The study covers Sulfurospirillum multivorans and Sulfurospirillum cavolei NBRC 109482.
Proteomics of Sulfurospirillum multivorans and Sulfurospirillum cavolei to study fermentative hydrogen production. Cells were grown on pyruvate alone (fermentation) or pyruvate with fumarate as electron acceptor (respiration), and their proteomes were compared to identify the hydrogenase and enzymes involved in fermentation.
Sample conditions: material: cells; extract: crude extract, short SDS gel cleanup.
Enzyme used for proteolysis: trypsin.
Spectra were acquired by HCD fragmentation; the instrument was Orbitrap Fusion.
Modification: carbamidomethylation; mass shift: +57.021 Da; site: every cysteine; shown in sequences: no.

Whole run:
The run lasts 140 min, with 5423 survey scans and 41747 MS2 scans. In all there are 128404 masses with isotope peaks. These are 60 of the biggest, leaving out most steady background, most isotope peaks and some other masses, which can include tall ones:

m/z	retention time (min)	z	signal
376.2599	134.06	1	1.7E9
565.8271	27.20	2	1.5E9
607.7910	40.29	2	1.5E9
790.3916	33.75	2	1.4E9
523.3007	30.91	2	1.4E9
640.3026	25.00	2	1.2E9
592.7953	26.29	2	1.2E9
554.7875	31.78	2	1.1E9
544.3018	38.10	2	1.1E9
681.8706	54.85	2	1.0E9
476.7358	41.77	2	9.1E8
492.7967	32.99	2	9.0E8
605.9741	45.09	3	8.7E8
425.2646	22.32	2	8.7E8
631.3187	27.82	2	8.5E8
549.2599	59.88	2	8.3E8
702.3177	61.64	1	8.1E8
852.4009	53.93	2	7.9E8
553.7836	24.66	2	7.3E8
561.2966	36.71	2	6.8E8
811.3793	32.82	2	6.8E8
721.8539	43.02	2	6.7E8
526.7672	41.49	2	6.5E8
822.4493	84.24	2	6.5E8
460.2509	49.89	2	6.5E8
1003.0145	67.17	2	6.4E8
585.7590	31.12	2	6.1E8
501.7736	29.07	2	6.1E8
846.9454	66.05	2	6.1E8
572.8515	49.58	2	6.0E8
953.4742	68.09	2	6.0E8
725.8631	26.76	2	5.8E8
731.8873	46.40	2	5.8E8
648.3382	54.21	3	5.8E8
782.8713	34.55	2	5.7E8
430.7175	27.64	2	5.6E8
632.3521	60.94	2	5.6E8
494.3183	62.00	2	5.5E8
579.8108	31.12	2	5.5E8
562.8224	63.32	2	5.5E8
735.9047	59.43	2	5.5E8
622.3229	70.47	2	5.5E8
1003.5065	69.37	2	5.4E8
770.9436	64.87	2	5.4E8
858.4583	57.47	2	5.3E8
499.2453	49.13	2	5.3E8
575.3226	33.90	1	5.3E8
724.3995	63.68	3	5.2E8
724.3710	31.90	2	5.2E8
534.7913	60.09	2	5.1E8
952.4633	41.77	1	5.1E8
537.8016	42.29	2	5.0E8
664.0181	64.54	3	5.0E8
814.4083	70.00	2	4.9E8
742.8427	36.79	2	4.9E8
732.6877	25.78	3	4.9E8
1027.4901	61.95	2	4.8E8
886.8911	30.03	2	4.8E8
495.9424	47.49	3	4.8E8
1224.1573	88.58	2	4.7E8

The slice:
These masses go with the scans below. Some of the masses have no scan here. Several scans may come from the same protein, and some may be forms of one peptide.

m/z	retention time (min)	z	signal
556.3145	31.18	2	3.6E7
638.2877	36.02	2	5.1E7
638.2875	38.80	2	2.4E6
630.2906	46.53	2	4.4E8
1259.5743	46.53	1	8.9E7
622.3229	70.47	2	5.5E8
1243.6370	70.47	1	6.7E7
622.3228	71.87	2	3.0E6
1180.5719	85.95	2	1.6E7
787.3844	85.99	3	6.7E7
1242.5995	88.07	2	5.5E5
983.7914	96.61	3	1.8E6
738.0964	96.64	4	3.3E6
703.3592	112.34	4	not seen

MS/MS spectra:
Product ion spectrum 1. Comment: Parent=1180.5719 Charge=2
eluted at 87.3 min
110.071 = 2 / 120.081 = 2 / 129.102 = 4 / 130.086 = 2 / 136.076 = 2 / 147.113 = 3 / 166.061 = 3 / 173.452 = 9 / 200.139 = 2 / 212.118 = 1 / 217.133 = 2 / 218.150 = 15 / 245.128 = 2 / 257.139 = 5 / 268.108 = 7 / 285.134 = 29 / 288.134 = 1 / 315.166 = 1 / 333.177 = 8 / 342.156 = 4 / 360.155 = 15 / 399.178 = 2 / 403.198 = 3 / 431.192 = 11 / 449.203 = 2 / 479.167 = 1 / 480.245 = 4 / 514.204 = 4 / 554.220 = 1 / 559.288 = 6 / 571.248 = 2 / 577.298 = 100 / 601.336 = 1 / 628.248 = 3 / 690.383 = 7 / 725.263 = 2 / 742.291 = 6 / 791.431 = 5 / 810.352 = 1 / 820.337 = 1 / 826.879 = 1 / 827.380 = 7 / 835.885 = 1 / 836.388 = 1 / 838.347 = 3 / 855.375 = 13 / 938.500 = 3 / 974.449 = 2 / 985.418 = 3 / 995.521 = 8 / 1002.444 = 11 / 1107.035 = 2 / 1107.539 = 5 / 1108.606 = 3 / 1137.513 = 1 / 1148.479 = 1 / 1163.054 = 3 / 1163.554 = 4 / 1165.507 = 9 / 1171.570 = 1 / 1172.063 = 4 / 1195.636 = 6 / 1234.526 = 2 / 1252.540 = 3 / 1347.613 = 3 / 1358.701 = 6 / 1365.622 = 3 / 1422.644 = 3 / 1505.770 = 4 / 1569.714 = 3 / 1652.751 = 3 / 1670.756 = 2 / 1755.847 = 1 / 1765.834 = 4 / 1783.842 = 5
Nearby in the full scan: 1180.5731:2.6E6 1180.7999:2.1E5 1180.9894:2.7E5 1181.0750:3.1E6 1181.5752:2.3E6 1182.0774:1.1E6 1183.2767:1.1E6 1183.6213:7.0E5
Matched peaks:
y1 147.113
y2 218.150
y3 333.177
y4 480.245
y5 577.298
y6 690.383
y7 791.431
y8 938.500
y9 995.521
y10 1108.606
y11 1195.636
y12 1358.701
y13 1505.770
y20++ 1107.035
b2 285.134
b3 342.156
b4 399.178
b5 514.204
b6 628.248
b7 742.291
b8 855.375
b9 1002.444
b10 1165.507
b11 1252.540
b12 1365.622
b13 1422.644
b14 1569.714
b15 1670.756
b15++ 835.885
b16 1783.842
y1-H2O 129.102
y1-NH3 130.086
y2-H2O 200.139
y3-H2O 315.166
y5-H2O 559.288
b7-NH3 725.263
b8-NH3 838.347
b9-NH3 985.418
b10-NH3 1148.479
b11-H2O 1234.526
b12-H2O 1347.613
b15-H2O 1652.751
b15-H2O++ 826.879
b16-H2O 1765.834
a2 257.139
a8 827.380
a9 974.449
a10 1137.513
a16 1755.847
prec-H2O++ 1171.570
prec-NH3++ 1172.063
internal-PF-CO 217.133
internal-PF 245.128
internal-PFD 360.155
internal-PFDA 431.192
H immonium 110.071
F immonium 120.081
Y immonium 136.076
b15++ iso1 836.388
y20++ iso1 1107.539
Likeliest peptide: FHGGDNNLFYSLGFTIPFDAK, high

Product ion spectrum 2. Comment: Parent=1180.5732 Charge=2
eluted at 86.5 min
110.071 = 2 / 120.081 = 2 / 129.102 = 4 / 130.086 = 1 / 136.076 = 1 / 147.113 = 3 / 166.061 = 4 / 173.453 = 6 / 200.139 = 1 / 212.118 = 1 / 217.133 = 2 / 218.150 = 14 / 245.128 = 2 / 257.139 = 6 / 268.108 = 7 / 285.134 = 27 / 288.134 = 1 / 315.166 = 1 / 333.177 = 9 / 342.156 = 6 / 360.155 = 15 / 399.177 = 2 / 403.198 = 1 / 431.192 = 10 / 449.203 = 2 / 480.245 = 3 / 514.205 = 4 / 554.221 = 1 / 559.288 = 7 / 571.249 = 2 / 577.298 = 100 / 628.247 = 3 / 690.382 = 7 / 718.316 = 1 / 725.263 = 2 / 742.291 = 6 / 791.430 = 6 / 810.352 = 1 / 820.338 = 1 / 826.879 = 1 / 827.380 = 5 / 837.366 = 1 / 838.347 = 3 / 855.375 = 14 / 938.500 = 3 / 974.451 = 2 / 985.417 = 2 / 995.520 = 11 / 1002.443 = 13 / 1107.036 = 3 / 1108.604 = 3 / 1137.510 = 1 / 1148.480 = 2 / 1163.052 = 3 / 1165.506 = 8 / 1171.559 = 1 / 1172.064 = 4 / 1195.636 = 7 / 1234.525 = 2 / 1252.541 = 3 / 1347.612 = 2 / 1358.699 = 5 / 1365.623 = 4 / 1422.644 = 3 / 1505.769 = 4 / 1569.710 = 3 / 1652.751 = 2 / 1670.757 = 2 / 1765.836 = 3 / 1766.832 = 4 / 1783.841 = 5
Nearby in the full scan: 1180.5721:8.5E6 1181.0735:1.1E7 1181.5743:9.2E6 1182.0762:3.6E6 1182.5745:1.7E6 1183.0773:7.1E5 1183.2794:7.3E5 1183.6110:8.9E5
Same precursor as scan 1. The peaks in common include scan 1's y7, y8, y9, y10, y11, y12, y13 and y20++.
Matched peaks:
y1 147.113
y2 218.150
y3 333.177
y4 480.245
y5 577.298
y6 690.382
y7 791.430
y8 938.500
y9 995.520
y10 1108.604
y11 1195.636
y12 1358.699
y13 1505.769
y20++ 1107.036
b2 285.134
b3 342.156
b4 399.177
b5 514.205
b6 628.247
b7 742.291
b8 855.375
b9 1002.443
b10 1165.506
b11 1252.541
b12 1365.623
b13 1422.644
b14 1569.710
b15 1670.757
b16 1783.841
y1-H2O 129.102
y1-NH3 130.086
y2-H2O 200.139
y3-H2O 315.166
y5-H2O 559.288
b7-NH3 725.263
b8-H2O 837.366
b8-NH3 838.347
b9-NH3 985.417
b10-NH3 1148.480
b11-H2O 1234.525
b12-H2O 1347.612
b15-H2O 1652.751
b15-H2O++ 826.879
b16-H2O 1765.836
b16-NH3 1766.832
a2 257.139
a8 827.380
a9 974.451
a10 1137.510
prec-H2O++ 1171.559
prec-NH3++ 1172.064
internal-PF-CO 217.133
internal-PF 245.128
internal-PFD 360.155
internal-PFDA 431.192
H immonium 110.071
F immonium 120.081
Y immonium 136.076
Likeliest peptide: FHGGDNNLFYSLGFTIPFDAK, high

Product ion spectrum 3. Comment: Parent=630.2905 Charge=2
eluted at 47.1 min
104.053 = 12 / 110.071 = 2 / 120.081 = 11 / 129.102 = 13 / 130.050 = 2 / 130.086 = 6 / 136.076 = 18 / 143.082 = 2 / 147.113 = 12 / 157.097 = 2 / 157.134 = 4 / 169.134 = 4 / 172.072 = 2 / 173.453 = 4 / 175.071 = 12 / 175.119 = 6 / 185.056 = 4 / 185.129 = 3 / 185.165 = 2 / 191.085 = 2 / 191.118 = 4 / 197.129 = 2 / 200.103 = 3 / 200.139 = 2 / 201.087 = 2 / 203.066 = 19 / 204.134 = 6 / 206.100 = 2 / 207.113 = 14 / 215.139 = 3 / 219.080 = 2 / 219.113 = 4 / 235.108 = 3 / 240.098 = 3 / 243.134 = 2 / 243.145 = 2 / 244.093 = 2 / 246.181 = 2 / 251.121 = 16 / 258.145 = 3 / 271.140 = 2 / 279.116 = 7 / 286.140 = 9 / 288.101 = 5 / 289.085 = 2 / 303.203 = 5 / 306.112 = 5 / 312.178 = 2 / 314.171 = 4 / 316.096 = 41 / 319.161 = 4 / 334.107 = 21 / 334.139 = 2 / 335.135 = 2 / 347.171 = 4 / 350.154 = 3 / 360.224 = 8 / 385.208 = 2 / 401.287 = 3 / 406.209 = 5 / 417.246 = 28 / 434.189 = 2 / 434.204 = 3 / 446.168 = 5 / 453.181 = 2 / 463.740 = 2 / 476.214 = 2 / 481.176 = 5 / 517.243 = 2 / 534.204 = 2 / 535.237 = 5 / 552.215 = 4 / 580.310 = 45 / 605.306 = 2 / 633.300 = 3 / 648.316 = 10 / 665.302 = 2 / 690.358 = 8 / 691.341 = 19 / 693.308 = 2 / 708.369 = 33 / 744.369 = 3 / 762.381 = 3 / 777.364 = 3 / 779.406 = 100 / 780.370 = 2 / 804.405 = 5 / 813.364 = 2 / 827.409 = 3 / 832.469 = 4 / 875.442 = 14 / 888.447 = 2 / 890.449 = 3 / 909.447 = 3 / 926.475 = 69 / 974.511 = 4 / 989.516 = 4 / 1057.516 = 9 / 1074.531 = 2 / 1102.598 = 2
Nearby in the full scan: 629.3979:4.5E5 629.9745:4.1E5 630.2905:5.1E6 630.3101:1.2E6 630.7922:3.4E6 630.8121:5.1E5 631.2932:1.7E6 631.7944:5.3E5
Matched peaks:
y1 147.113
y2 246.181
y3 303.203
y4 360.224
y5 417.246
y6 580.310
y7 708.369
y8 779.406
y9 926.475
y9++ 463.740
y10 1057.516
b2 203.066
b3 334.107
b4 481.176
b5 552.215
y1-H2O 129.102
y1-NH3 130.086
y7-NH3 691.341
y8-NH3 762.381
y9-NH3 909.447
b2-H2O 185.056
b3-H2O 316.096
b5-H2O 534.204
a2 175.071
a3 306.112
a4 453.181
internal-GV 157.097
internal-GGG 172.072
internal-SM-CO 191.085
internal-FA-CO 191.118
internal-AQ 200.103
internal-SM 219.080
internal-FA 219.113
internal-MF-CO 251.121
internal-GGGV 271.140
internal-MF 279.116
internal-YGGG 335.135
internal-FAQ 347.171
internal-MFA 350.154
M immonium 104.053
F immonium 120.081
Y immonium 136.076
Likeliest peptide: DSMFAQYGGGVK, high

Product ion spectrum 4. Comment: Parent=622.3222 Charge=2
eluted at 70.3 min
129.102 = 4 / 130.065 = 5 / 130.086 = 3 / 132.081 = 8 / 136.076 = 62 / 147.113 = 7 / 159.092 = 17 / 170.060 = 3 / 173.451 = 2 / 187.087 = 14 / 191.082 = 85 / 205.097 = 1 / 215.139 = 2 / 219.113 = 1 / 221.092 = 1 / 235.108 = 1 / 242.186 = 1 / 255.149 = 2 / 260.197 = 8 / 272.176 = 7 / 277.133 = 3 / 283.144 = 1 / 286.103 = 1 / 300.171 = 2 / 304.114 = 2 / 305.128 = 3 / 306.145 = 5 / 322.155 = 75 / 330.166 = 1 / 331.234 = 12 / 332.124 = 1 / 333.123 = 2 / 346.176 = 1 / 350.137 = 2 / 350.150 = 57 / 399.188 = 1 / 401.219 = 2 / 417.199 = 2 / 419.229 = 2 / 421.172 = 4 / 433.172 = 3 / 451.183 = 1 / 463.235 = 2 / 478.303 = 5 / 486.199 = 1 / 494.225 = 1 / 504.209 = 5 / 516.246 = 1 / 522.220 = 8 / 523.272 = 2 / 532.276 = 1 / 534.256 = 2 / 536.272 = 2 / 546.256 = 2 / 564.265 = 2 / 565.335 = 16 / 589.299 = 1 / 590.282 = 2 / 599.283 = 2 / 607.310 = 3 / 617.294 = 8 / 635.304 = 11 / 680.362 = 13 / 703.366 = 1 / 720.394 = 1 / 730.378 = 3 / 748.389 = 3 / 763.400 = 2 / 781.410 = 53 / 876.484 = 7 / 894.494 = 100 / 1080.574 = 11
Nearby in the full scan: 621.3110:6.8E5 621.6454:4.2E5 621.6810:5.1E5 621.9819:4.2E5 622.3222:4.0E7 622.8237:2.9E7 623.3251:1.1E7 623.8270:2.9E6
Matched peaks:
y1 147.113
y2 260.197
y3 331.234
y4 478.303
y5 565.335
y6 680.362
y7 781.410
y8 894.494
y9 1080.574
b2 350.150
b3 463.235
y1-H2O 129.102
y1-NH3 130.086
y2-H2O 242.186
y7-H2O 763.400
y8-H2O 876.484
y9-NH3++ 532.276
a2 322.155
internal-LT 215.139
internal-FA 219.113
internal-SF 235.108
internal-WL-CO 272.176
internal-TDS-H2O 286.103
internal-WL 300.171
internal-TDS 304.114
internal-SFA 306.145
internal-LTD 330.166
internal-DSF-H2O 332.124
internal-DSF 350.137
internal-WLT 401.219
internal-LTDS 417.199
internal-SFAL 419.229
internal-DSFA 421.172
internal-TDSF 451.183
internal-WLTD 516.246
Y immonium 136.076
W immonium 159.092
Likeliest peptide: YWLTDSFALK, high

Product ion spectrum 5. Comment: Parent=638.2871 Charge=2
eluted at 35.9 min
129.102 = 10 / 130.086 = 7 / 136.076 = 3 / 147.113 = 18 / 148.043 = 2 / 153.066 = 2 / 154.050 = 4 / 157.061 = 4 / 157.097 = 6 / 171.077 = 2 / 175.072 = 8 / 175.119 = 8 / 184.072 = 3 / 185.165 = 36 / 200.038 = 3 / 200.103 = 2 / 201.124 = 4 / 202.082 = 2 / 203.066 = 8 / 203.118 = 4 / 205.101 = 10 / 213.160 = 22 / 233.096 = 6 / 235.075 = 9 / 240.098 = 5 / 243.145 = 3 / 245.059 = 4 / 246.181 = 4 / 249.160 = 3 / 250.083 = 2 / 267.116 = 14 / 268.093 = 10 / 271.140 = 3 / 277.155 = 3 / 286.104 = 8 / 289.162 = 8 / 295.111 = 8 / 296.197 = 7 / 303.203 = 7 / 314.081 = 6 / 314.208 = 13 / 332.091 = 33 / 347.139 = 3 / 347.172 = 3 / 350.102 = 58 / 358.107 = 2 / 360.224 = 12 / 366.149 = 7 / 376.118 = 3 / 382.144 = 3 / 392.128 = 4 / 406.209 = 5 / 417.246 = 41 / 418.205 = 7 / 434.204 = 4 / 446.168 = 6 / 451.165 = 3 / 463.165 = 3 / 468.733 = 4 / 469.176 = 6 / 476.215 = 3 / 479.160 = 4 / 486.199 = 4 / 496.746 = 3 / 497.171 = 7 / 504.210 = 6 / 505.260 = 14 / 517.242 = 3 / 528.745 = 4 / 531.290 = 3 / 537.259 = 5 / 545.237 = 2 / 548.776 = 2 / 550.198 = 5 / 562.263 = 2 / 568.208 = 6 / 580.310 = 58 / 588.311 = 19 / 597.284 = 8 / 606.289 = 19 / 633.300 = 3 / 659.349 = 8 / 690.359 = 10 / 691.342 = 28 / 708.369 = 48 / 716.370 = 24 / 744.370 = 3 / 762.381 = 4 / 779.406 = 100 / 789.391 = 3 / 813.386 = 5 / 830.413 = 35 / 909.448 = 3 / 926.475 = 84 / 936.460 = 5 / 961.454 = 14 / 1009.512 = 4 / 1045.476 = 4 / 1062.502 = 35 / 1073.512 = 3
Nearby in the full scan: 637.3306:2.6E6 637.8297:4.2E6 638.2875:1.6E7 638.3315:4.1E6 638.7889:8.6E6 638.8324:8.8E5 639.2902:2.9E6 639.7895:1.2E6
Against scan 3, this peptide measures about 15.99 Da heavier. Recurring here: that scan's y2, y3, y4, y5, y6, y7, y8 and y9. Moved by the same mass: that scan's b3 to 350.102, b4 to 497.171, b5 to 568.208, y10 to 1073.512.
Matched peaks:
y1 147.113
y2 246.181
y3 303.203
y4 360.224
y5 417.246
y6 580.310
y7 708.369
y8 779.406
y9 926.475
y10 1073.512
y10++ 537.259
b2 203.066
b3 350.102
b4 497.171
b5 568.208
y1-H2O 129.102
y1-NH3 130.086
y7-NH3 691.342
y8-NH3 762.381
y9-NH3 909.448
y10-CH4SO 1009.512
y10-CH4SO++ 505.260
y10-NH3++ 528.745
b3-CH4SO 286.104
b3-H2O 332.091
b4-H2O 479.160
b5-CH4SO 504.210
b5-H2O 550.198
a2 175.072
a4 469.176
prec-CH4SO++ 606.289
internal-GV 157.097
internal-AQ 200.103
internal-SM[+15.9949] 235.075
internal-M[+15.9949]F-CO 267.116
internal-GGGV 271.140
internal-M[+15.9949]F 295.111
internal-FAQ 347.172
internal-M[+15.9949]FA 366.149
internal-SM[+15.9949]F 382.144
Y immonium 136.076
Likeliest peptide: DSM[+15.9949]FAQYGGGVK, high

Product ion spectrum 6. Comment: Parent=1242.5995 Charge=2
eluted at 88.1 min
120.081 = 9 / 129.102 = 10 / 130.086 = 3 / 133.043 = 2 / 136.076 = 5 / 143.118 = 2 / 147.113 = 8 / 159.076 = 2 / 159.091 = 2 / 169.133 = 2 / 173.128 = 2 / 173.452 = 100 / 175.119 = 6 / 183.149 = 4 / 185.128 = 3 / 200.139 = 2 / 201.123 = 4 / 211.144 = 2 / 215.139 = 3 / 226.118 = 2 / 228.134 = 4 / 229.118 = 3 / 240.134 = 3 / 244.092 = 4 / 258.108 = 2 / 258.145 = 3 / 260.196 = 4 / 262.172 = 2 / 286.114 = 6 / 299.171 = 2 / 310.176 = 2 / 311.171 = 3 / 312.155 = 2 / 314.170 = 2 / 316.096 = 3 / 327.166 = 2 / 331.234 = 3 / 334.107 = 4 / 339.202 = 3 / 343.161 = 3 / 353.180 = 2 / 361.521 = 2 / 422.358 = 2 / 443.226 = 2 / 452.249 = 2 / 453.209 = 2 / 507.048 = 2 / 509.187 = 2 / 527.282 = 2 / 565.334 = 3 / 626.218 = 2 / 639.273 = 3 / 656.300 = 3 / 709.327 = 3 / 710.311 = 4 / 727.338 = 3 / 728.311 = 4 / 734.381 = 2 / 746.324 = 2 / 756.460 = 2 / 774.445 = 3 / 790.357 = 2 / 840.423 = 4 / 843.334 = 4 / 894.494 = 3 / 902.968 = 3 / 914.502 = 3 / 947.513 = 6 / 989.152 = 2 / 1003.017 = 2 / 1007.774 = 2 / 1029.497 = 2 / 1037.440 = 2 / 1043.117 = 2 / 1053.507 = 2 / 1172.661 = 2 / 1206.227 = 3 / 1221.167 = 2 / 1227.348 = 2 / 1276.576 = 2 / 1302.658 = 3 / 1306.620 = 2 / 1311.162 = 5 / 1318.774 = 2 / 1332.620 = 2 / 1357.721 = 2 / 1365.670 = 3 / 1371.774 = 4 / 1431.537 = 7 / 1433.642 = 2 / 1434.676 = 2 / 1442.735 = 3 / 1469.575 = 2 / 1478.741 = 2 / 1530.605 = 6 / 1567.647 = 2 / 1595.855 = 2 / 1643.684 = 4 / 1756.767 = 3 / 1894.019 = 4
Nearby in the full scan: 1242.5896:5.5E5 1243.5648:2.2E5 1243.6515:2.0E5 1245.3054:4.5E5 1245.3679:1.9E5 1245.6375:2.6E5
Against scan 4, this peptide measures about 1240.55 Da heavier. Recurring here: scan 4's y1, y2, y3, y5 and y8.
Matched peaks:
y1 147.113
y2 260.196
y3 331.234
y5 565.334
y8 894.494
y16++ 902.968
b3 334.107
b7 843.334
y1-H2O 129.102
y1-NH3 130.086
b3-H2O 316.096
F immonium 120.081
Y immonium 136.076
W immonium 159.091
Likeliest peptide: DSMFAQYGGGVKYWLTDSFALK, fairly high

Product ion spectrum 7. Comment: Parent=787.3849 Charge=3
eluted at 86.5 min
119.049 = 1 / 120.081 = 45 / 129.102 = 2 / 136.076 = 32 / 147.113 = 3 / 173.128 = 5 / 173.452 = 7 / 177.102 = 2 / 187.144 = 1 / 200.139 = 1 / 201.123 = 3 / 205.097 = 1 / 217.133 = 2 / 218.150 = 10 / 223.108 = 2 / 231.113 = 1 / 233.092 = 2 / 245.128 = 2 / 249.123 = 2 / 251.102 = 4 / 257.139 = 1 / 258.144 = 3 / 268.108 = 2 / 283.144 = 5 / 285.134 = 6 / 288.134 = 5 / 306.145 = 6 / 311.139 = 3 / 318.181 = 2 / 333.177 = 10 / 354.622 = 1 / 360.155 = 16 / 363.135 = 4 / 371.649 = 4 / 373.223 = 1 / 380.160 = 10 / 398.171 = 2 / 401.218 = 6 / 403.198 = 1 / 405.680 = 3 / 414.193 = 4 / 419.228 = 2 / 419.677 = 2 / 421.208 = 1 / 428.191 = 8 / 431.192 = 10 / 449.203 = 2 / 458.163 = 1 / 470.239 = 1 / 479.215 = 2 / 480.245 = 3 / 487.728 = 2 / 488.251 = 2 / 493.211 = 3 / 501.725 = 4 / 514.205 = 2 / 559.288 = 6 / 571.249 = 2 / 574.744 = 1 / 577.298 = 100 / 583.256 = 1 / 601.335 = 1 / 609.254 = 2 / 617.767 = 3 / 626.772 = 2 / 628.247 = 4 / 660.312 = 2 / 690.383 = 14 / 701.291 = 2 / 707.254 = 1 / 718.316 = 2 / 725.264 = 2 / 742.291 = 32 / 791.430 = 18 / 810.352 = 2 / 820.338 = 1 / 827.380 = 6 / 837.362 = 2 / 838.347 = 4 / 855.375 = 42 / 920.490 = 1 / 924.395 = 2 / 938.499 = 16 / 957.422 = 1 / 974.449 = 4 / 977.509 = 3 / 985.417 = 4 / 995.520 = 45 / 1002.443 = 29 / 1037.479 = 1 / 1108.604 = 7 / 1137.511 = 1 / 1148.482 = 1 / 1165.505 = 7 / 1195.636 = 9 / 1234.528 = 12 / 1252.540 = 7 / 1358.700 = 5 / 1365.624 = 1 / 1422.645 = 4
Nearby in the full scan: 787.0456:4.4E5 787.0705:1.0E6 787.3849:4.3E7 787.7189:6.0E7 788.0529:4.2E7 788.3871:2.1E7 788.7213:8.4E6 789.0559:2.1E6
Same neutral mass as scan 2, at another charge and at about the same time. The peaks in common include that scan's y5, y6, y7, y8, y9, y10, y11 and y12.
Matched peaks:
y1 147.113
y2 218.150
y3 333.177
y4 480.245
y5 577.298
y6 690.383
y7 791.430
y8 938.499
y9 995.520
y10 1108.604
y11 1195.636
y12 1358.700
b2 285.134
b5 514.205
b6 628.247
b7 742.291
b7++ 371.649
b8 855.375
b8++ 428.191
b9 1002.443
b9++ 501.725
b10 1165.505
b10++ 583.256
b11 1252.540
b11++ 626.772
b12 1365.624
b13 1422.645
y1-H2O 129.102
y2-H2O 200.139
y2-NH3 201.123
y5-H2O 559.288
y8-H2O 920.490
y9-H2O 977.509
b7-NH3 725.264
b7-NH3++ 363.135
b8-H2O 837.362
b8-NH3 838.347
b8-NH3++ 419.677
b9-NH3 985.417
b9-NH3++ 493.211
b10-NH3 1148.482
b10-NH3++ 574.744
b11-H2O 1234.528
b11-H2O++ 617.767
a2 257.139
a8 827.380
a9 974.449
a10 1137.511
internal-GF-CO 177.102
internal-GF 205.097
internal-PF-CO 217.133
internal-YS-CO 223.108
internal-FT-H2O 231.113
internal-YS-H2O 233.092
internal-PF 245.128
internal-FT 249.123
internal-YS 251.102
internal-SLG 258.144
internal-FY-CO 283.144
internal-GFT-H2O 288.134
internal-GFT 306.145
internal-FY 311.139
internal-LGF 318.181
internal-PFD 360.155
internal-FYS-H2O 380.160
internal-FYS 398.171
internal-LGFT 419.228
internal-YSLG 421.208
internal-PFDA 431.192
F immonium 120.081
Y immonium 136.076
Likeliest peptide: FHGGDNNLFYSLGFTIPFDAK, high

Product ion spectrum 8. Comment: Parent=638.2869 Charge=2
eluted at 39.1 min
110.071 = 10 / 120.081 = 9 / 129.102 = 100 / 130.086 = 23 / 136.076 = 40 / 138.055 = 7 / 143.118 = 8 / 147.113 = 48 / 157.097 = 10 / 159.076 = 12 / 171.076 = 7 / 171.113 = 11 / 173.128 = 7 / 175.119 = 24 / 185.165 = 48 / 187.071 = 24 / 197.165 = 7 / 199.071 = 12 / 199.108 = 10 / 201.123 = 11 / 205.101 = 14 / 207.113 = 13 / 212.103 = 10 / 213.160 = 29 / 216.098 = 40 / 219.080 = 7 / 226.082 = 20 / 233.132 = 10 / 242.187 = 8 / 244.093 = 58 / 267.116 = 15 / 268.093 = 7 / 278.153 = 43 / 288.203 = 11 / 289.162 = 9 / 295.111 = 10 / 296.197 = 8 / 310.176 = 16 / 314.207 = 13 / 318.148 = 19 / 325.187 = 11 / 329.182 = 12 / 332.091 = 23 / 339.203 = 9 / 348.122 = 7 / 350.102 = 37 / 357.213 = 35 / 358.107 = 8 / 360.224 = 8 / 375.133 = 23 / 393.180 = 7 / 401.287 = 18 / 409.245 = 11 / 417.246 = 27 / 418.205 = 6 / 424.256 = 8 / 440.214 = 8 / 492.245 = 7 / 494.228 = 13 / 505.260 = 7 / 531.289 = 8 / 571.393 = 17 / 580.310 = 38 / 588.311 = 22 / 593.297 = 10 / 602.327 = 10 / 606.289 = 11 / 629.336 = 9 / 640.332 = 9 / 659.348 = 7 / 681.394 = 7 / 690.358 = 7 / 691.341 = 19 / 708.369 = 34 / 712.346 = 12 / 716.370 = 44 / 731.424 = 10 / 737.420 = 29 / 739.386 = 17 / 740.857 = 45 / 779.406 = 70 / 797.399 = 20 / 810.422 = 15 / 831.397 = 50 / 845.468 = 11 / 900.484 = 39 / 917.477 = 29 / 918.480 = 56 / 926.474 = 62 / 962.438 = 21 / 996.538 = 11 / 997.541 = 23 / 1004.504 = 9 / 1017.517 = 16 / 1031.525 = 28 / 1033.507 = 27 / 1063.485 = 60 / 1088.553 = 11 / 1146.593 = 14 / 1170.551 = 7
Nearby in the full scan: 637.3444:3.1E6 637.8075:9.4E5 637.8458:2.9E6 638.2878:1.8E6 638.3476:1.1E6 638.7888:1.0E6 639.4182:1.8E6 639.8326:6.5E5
Same precursor as scan 5, but 3 min later. Recurring here: scan 5's b3, y1, y4, y5, y6, y7, y8 and y9.
Matched peaks:
y1 147.113
y4 360.224
y5 417.246
y6 580.310
y7 708.369
y8 779.406
y9 926.474
b3 350.102
y1-H2O 129.102
y1-NH3 130.086
y7-NH3 691.341
b3-H2O 332.091
prec-CH4SO++ 606.289
F immonium 120.081
Y immonium 136.076
Likeliest peptide: DSM[+15.9949]FAQYGGGVK, high
Another precursor seems to contribute: KLDPNIVTDMK, charge 2, m/z 637.34; its peaks: b2 242.187, y2 278.153, b3 357.213, y3 393.180, y4 494.228, y5 593.297, b6 681.394, y8 917.477, b9 996.538

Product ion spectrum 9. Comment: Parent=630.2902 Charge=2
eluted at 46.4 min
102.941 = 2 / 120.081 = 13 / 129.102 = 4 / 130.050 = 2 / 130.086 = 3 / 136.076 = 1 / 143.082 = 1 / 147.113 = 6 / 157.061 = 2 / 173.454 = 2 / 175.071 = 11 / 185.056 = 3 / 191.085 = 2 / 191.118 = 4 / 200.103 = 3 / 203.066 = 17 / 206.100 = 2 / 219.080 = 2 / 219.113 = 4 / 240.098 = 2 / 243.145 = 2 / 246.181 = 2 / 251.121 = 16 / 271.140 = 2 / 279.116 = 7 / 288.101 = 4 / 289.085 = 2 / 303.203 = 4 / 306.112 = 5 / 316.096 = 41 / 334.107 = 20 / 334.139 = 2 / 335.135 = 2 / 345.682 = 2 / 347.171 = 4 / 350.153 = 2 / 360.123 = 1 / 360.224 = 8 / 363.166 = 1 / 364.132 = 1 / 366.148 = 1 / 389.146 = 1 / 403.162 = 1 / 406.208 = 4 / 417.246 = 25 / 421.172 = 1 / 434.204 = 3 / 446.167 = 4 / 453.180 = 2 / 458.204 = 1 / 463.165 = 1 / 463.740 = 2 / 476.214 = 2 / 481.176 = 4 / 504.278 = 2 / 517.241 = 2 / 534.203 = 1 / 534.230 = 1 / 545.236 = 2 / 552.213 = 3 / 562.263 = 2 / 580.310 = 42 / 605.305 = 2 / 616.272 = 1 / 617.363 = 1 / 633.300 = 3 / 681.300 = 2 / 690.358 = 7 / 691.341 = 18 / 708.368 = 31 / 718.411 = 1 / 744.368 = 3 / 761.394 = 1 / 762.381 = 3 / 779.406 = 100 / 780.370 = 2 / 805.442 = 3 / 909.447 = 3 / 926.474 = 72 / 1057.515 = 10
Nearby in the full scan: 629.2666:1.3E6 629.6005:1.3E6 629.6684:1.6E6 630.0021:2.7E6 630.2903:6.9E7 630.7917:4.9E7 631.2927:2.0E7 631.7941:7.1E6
Same precursor as scan 3. Recurring here: scan 3's y4, y5, y6, y7, y8, y9, y9++ and y10.
Matched peaks:
y1 147.113
y2 246.181
y3 303.203
y4 360.224
y5 417.246
y6 580.310
y7 708.368
y8 779.406
y9 926.474
y9++ 463.740
y10 1057.515
b2 203.066
b3 334.107
b4 481.176
b5 552.213
y1-H2O 129.102
y1-NH3 130.086
y7-NH3 691.341
y8-NH3 762.381
y9-NH3 909.447
b2-H2O 185.056
b3-H2O 316.096
b4-H2O 463.165
b5-H2O 534.203
a2 175.071
a3 306.112
a4 453.180
internal-SM-CO 191.085
internal-FA-CO 191.118
internal-AQ 200.103
internal-SM 219.080
internal-FA 219.113
internal-MF-CO 251.121
internal-GGGV 271.140
internal-MF 279.116
internal-YGGG 335.135
internal-FAQ 347.171
internal-MFA 350.153
internal-AQY 363.166
internal-SMF 366.148
F immonium 120.081
Y immonium 136.076
Likeliest peptide: DSMFAQYGGGVK, high

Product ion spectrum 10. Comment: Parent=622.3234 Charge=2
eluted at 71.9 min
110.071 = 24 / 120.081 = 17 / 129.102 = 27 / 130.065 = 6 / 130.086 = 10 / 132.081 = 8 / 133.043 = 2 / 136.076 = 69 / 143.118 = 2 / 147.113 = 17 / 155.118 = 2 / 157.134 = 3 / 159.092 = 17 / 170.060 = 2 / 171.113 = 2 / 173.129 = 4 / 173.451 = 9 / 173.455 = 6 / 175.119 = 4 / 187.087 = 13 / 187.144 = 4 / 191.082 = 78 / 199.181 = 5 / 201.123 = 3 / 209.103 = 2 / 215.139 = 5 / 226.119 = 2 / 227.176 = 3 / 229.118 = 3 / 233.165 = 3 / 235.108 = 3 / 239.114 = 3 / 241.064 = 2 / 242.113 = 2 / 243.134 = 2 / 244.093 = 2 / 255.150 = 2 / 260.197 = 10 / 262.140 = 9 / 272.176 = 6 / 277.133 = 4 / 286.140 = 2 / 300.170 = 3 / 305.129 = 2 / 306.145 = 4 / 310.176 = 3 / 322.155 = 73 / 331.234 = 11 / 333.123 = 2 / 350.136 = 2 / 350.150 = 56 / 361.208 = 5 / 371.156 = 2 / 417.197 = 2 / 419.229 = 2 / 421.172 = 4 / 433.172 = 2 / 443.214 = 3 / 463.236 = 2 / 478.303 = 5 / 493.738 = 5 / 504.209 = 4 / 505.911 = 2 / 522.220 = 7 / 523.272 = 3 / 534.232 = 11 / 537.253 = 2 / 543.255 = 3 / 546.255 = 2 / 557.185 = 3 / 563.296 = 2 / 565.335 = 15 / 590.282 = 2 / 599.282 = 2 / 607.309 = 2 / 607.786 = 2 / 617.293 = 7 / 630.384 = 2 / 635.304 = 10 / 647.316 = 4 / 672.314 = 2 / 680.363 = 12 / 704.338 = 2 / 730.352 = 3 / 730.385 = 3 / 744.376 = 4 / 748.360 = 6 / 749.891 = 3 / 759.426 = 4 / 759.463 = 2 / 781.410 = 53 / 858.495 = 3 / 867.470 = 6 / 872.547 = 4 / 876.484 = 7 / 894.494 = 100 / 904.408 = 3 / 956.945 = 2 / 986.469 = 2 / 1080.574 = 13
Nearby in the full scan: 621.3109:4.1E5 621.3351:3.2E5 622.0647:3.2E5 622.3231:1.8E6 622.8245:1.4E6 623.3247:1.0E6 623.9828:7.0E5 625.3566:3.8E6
The same precursor as scan 4, but 2 min later. Recurring here: scan 4's y2, y3, y4, y5, y6, y7, y8 and y9.
Matched peaks:
y1 147.113
y2 260.197
y3 331.234
y4 478.303
y5 565.335
y6 680.363
y7 781.410
y8 894.494
y9 1080.574
b2 350.150
b3 463.236
y1-H2O 129.102
y1-NH3 130.086
y8-H2O 876.484
a2 322.155
internal-LT-CO 187.144
internal-LT 215.139
internal-SF 235.108
internal-WL-CO 272.176
internal-WL 300.170
internal-SFA 306.145
internal-DSF 350.136
internal-LTDS 417.197
internal-SFAL 419.229
internal-DSFA 421.172
F immonium 120.081
Y immonium 136.076
W immonium 159.092
Likeliest peptide: YWLTDSFALK, high

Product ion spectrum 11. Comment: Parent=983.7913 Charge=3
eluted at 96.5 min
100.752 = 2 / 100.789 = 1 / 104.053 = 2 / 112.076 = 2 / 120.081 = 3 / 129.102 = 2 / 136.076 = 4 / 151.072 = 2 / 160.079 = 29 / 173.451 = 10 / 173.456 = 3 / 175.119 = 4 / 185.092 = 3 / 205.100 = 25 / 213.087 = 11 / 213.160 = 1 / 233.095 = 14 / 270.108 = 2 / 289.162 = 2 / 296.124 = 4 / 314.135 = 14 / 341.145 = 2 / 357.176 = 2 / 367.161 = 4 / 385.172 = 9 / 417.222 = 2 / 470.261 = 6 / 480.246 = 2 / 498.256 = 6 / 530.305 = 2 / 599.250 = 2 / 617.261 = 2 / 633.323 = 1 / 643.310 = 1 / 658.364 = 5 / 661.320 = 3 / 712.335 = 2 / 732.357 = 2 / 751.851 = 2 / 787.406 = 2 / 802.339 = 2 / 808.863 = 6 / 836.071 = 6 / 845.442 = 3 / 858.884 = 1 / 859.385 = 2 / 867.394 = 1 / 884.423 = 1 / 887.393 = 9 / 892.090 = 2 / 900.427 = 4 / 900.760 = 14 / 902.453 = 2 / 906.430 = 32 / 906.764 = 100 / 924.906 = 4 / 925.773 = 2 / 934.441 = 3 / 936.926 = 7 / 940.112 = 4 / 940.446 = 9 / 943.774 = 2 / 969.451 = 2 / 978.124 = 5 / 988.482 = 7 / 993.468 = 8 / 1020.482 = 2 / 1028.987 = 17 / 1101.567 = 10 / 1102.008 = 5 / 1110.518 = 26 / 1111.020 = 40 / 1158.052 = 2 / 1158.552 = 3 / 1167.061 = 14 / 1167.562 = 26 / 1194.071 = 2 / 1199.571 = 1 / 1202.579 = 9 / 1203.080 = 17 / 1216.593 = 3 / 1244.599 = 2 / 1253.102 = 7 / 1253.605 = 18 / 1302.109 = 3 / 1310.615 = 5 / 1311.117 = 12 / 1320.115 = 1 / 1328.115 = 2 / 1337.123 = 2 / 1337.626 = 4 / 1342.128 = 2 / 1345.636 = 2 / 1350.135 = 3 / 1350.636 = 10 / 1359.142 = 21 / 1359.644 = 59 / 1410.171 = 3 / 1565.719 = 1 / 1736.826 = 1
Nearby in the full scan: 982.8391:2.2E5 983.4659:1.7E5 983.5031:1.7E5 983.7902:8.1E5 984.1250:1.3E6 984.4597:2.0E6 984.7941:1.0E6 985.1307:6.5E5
Matched peaks:
y1 175.119
y2 289.162
y3 417.222
y4 530.305
y5 658.364
y6 787.406
y8 988.482
y9 1101.567
y10 1216.593
y13++ 802.339
y14++ 858.884
y15++ 887.393
y16++ 936.926
y17++ 993.468
y18++ 1028.987
y19++ 1110.518
y20++ 1167.061
y21++ 1202.579
y22++ 1253.102
y23++ 1310.615
y24++ 1359.142
y24+++ 906.430
y25+++ 940.112
b2 233.095
b6 617.261
y7-NH3 884.423
y10-NH3 1199.571
y18-NH3++ 1020.482
y19-NH3++ 1102.008
y20-H2O++ 1158.052
y20-NH3++ 1158.552
y21-NH3++ 1194.071
y22-NH3++ 1244.599
y23-NH3++ 1302.109
y24-H2O++ 1350.135
y24-NH3++ 1350.636
b6-H2O 599.250
b7-H2O 712.335
a2 205.100
prec-NH3+++ 978.124
internal-TPD-H2O 296.124
internal-TPD 314.135
internal-PDTA 385.172
internal-PDTAL 498.256
internal-PDTALY 661.320
M immonium 104.053
Y immonium 136.076
y14++ iso1 859.385
y24+++ iso1 906.764
y25+++ iso1 940.446
y19++ iso1 1111.020
y20++ iso1 1167.562
y21++ iso1 1203.080
y22++ iso1 1253.605
y23++ iso1 1311.117
y24++ iso1 1359.644
Likeliest peptide: MTPDTALYALVGIGYEDLSNEQLQNR with a calcium ion in place of two protons (+37.947 Da) (unlocalised), fairly high

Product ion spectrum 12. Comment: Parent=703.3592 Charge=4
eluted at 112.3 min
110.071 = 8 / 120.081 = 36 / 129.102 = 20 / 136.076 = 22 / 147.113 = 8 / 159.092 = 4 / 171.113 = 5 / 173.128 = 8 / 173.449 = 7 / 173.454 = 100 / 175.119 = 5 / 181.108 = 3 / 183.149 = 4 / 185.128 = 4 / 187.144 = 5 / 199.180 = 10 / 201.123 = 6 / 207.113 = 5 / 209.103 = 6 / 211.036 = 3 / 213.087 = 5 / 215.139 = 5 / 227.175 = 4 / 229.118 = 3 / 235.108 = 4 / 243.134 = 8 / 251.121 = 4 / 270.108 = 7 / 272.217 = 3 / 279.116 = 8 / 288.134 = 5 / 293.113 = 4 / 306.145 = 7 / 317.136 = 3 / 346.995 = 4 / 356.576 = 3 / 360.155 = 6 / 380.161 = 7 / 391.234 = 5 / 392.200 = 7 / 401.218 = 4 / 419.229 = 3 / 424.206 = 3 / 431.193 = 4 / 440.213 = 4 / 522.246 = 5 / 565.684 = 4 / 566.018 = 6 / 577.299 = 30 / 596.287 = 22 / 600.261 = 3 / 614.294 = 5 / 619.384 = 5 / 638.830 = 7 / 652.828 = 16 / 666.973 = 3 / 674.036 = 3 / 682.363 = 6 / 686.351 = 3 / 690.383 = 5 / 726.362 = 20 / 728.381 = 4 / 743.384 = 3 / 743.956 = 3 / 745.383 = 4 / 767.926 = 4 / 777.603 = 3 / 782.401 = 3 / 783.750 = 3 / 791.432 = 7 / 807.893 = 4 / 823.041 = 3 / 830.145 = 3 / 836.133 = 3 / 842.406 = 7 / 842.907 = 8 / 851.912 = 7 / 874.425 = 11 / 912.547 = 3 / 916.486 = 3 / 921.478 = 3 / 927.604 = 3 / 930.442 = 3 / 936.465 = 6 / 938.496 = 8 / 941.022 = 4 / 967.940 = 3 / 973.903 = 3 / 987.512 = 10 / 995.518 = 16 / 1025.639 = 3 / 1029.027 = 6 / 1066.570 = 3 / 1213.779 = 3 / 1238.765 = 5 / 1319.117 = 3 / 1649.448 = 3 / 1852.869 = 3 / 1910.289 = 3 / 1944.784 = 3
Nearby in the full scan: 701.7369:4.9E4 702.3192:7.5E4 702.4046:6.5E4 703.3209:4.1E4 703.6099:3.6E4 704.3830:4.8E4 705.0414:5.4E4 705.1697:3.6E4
Matched peaks:
y1 147.113
y5 577.299
y6 690.383
y8 938.496
y9 995.518
b2 209.103
b7 791.432
b11++ 596.287
b12++ 652.828
b13++ 726.362
b14++ 807.893
b17++ 936.465
y1-H2O 129.102
y2-NH3 201.123
y8-NH3 921.478
b15-H2O++ 842.406
a2 181.108
internal-GFT-H2O 288.134
internal-GFT 306.145
internal-PFD 360.155
internal-LGFT 419.229
internal-PFDA 431.193
H immonium 110.071
F immonium 120.081
Y immonium 136.076
b15-H2O++ iso1 842.907
Likeliest peptide: HAIKFHGGDNNLFYSLGFTIPFDAK at M+1, fairly high

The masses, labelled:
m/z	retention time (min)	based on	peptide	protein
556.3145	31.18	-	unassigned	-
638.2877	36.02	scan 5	DSM[+15.9949]FAQYGGGVK	Outer membrane peptidoglycan-binding protein (A0AA86ANZ5)
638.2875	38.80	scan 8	DSM[+15.9949]FAQYGGGVK	Outer membrane peptidoglycan-binding protein (A0AA86ANZ5)
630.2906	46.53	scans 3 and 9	DSMFAQYGGGVK	Outer membrane peptidoglycan-binding protein (A0AA86ANZ5)
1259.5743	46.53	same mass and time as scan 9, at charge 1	DSMFAQYGGGVK	Outer membrane peptidoglycan-binding protein (A0AA86ANZ5)
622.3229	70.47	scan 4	YWLTDSFALK	Outer membrane peptidoglycan-binding protein (A0AA86ANZ5)
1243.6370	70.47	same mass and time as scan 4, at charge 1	YWLTDSFALK	Outer membrane peptidoglycan-binding protein (A0AA86ANZ5)
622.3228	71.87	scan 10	YWLTDSFALK	Outer membrane peptidoglycan-binding protein (A0AA86ANZ5)
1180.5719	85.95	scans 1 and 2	FHGGDNNLFYSLGFTIPFDAK	Outer membrane peptidoglycan-binding protein (A0AA86ANZ5)
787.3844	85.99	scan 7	FHGGDNNLFYSLGFTIPFDAK	Outer membrane peptidoglycan-binding protein (A0AA86ANZ5)
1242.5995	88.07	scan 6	DSMFAQYGGGVKYWLTDSFALK	Outer membrane peptidoglycan-binding protein (A0AA86ANZ5)
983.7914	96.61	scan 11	MTPDTALYALVGIGYEDLSNEQLQNR, carrying a calcium ion in place of two protons (+37.947 Da) at an undetermined site	Outer membrane peptidoglycan-binding protein (A0AA86ANZ5)
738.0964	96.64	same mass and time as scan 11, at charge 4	MTPDTALYALVGIGYEDLSNEQLQNR, carrying a calcium ion in place of two protons (+37.947 Da) at an undetermined site	Outer membrane peptidoglycan-binding protein (A0AA86ANZ5)
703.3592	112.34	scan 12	HAIKFHGGDNNLFYSLGFTIPFDAK at M+1	Outer membrane peptidoglycan-binding protein (A0AA86ANZ5)

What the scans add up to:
- Scans 1, 2, 3, 4, 5, 6, 7, 8, 9, 10, 11 and 12: 6 peptides of Outer membrane peptidoglycan-binding protein (SMUL_2633, A0AA86ANZ5). These scans cover residues 98-145 and 150-174 of its 336 residues.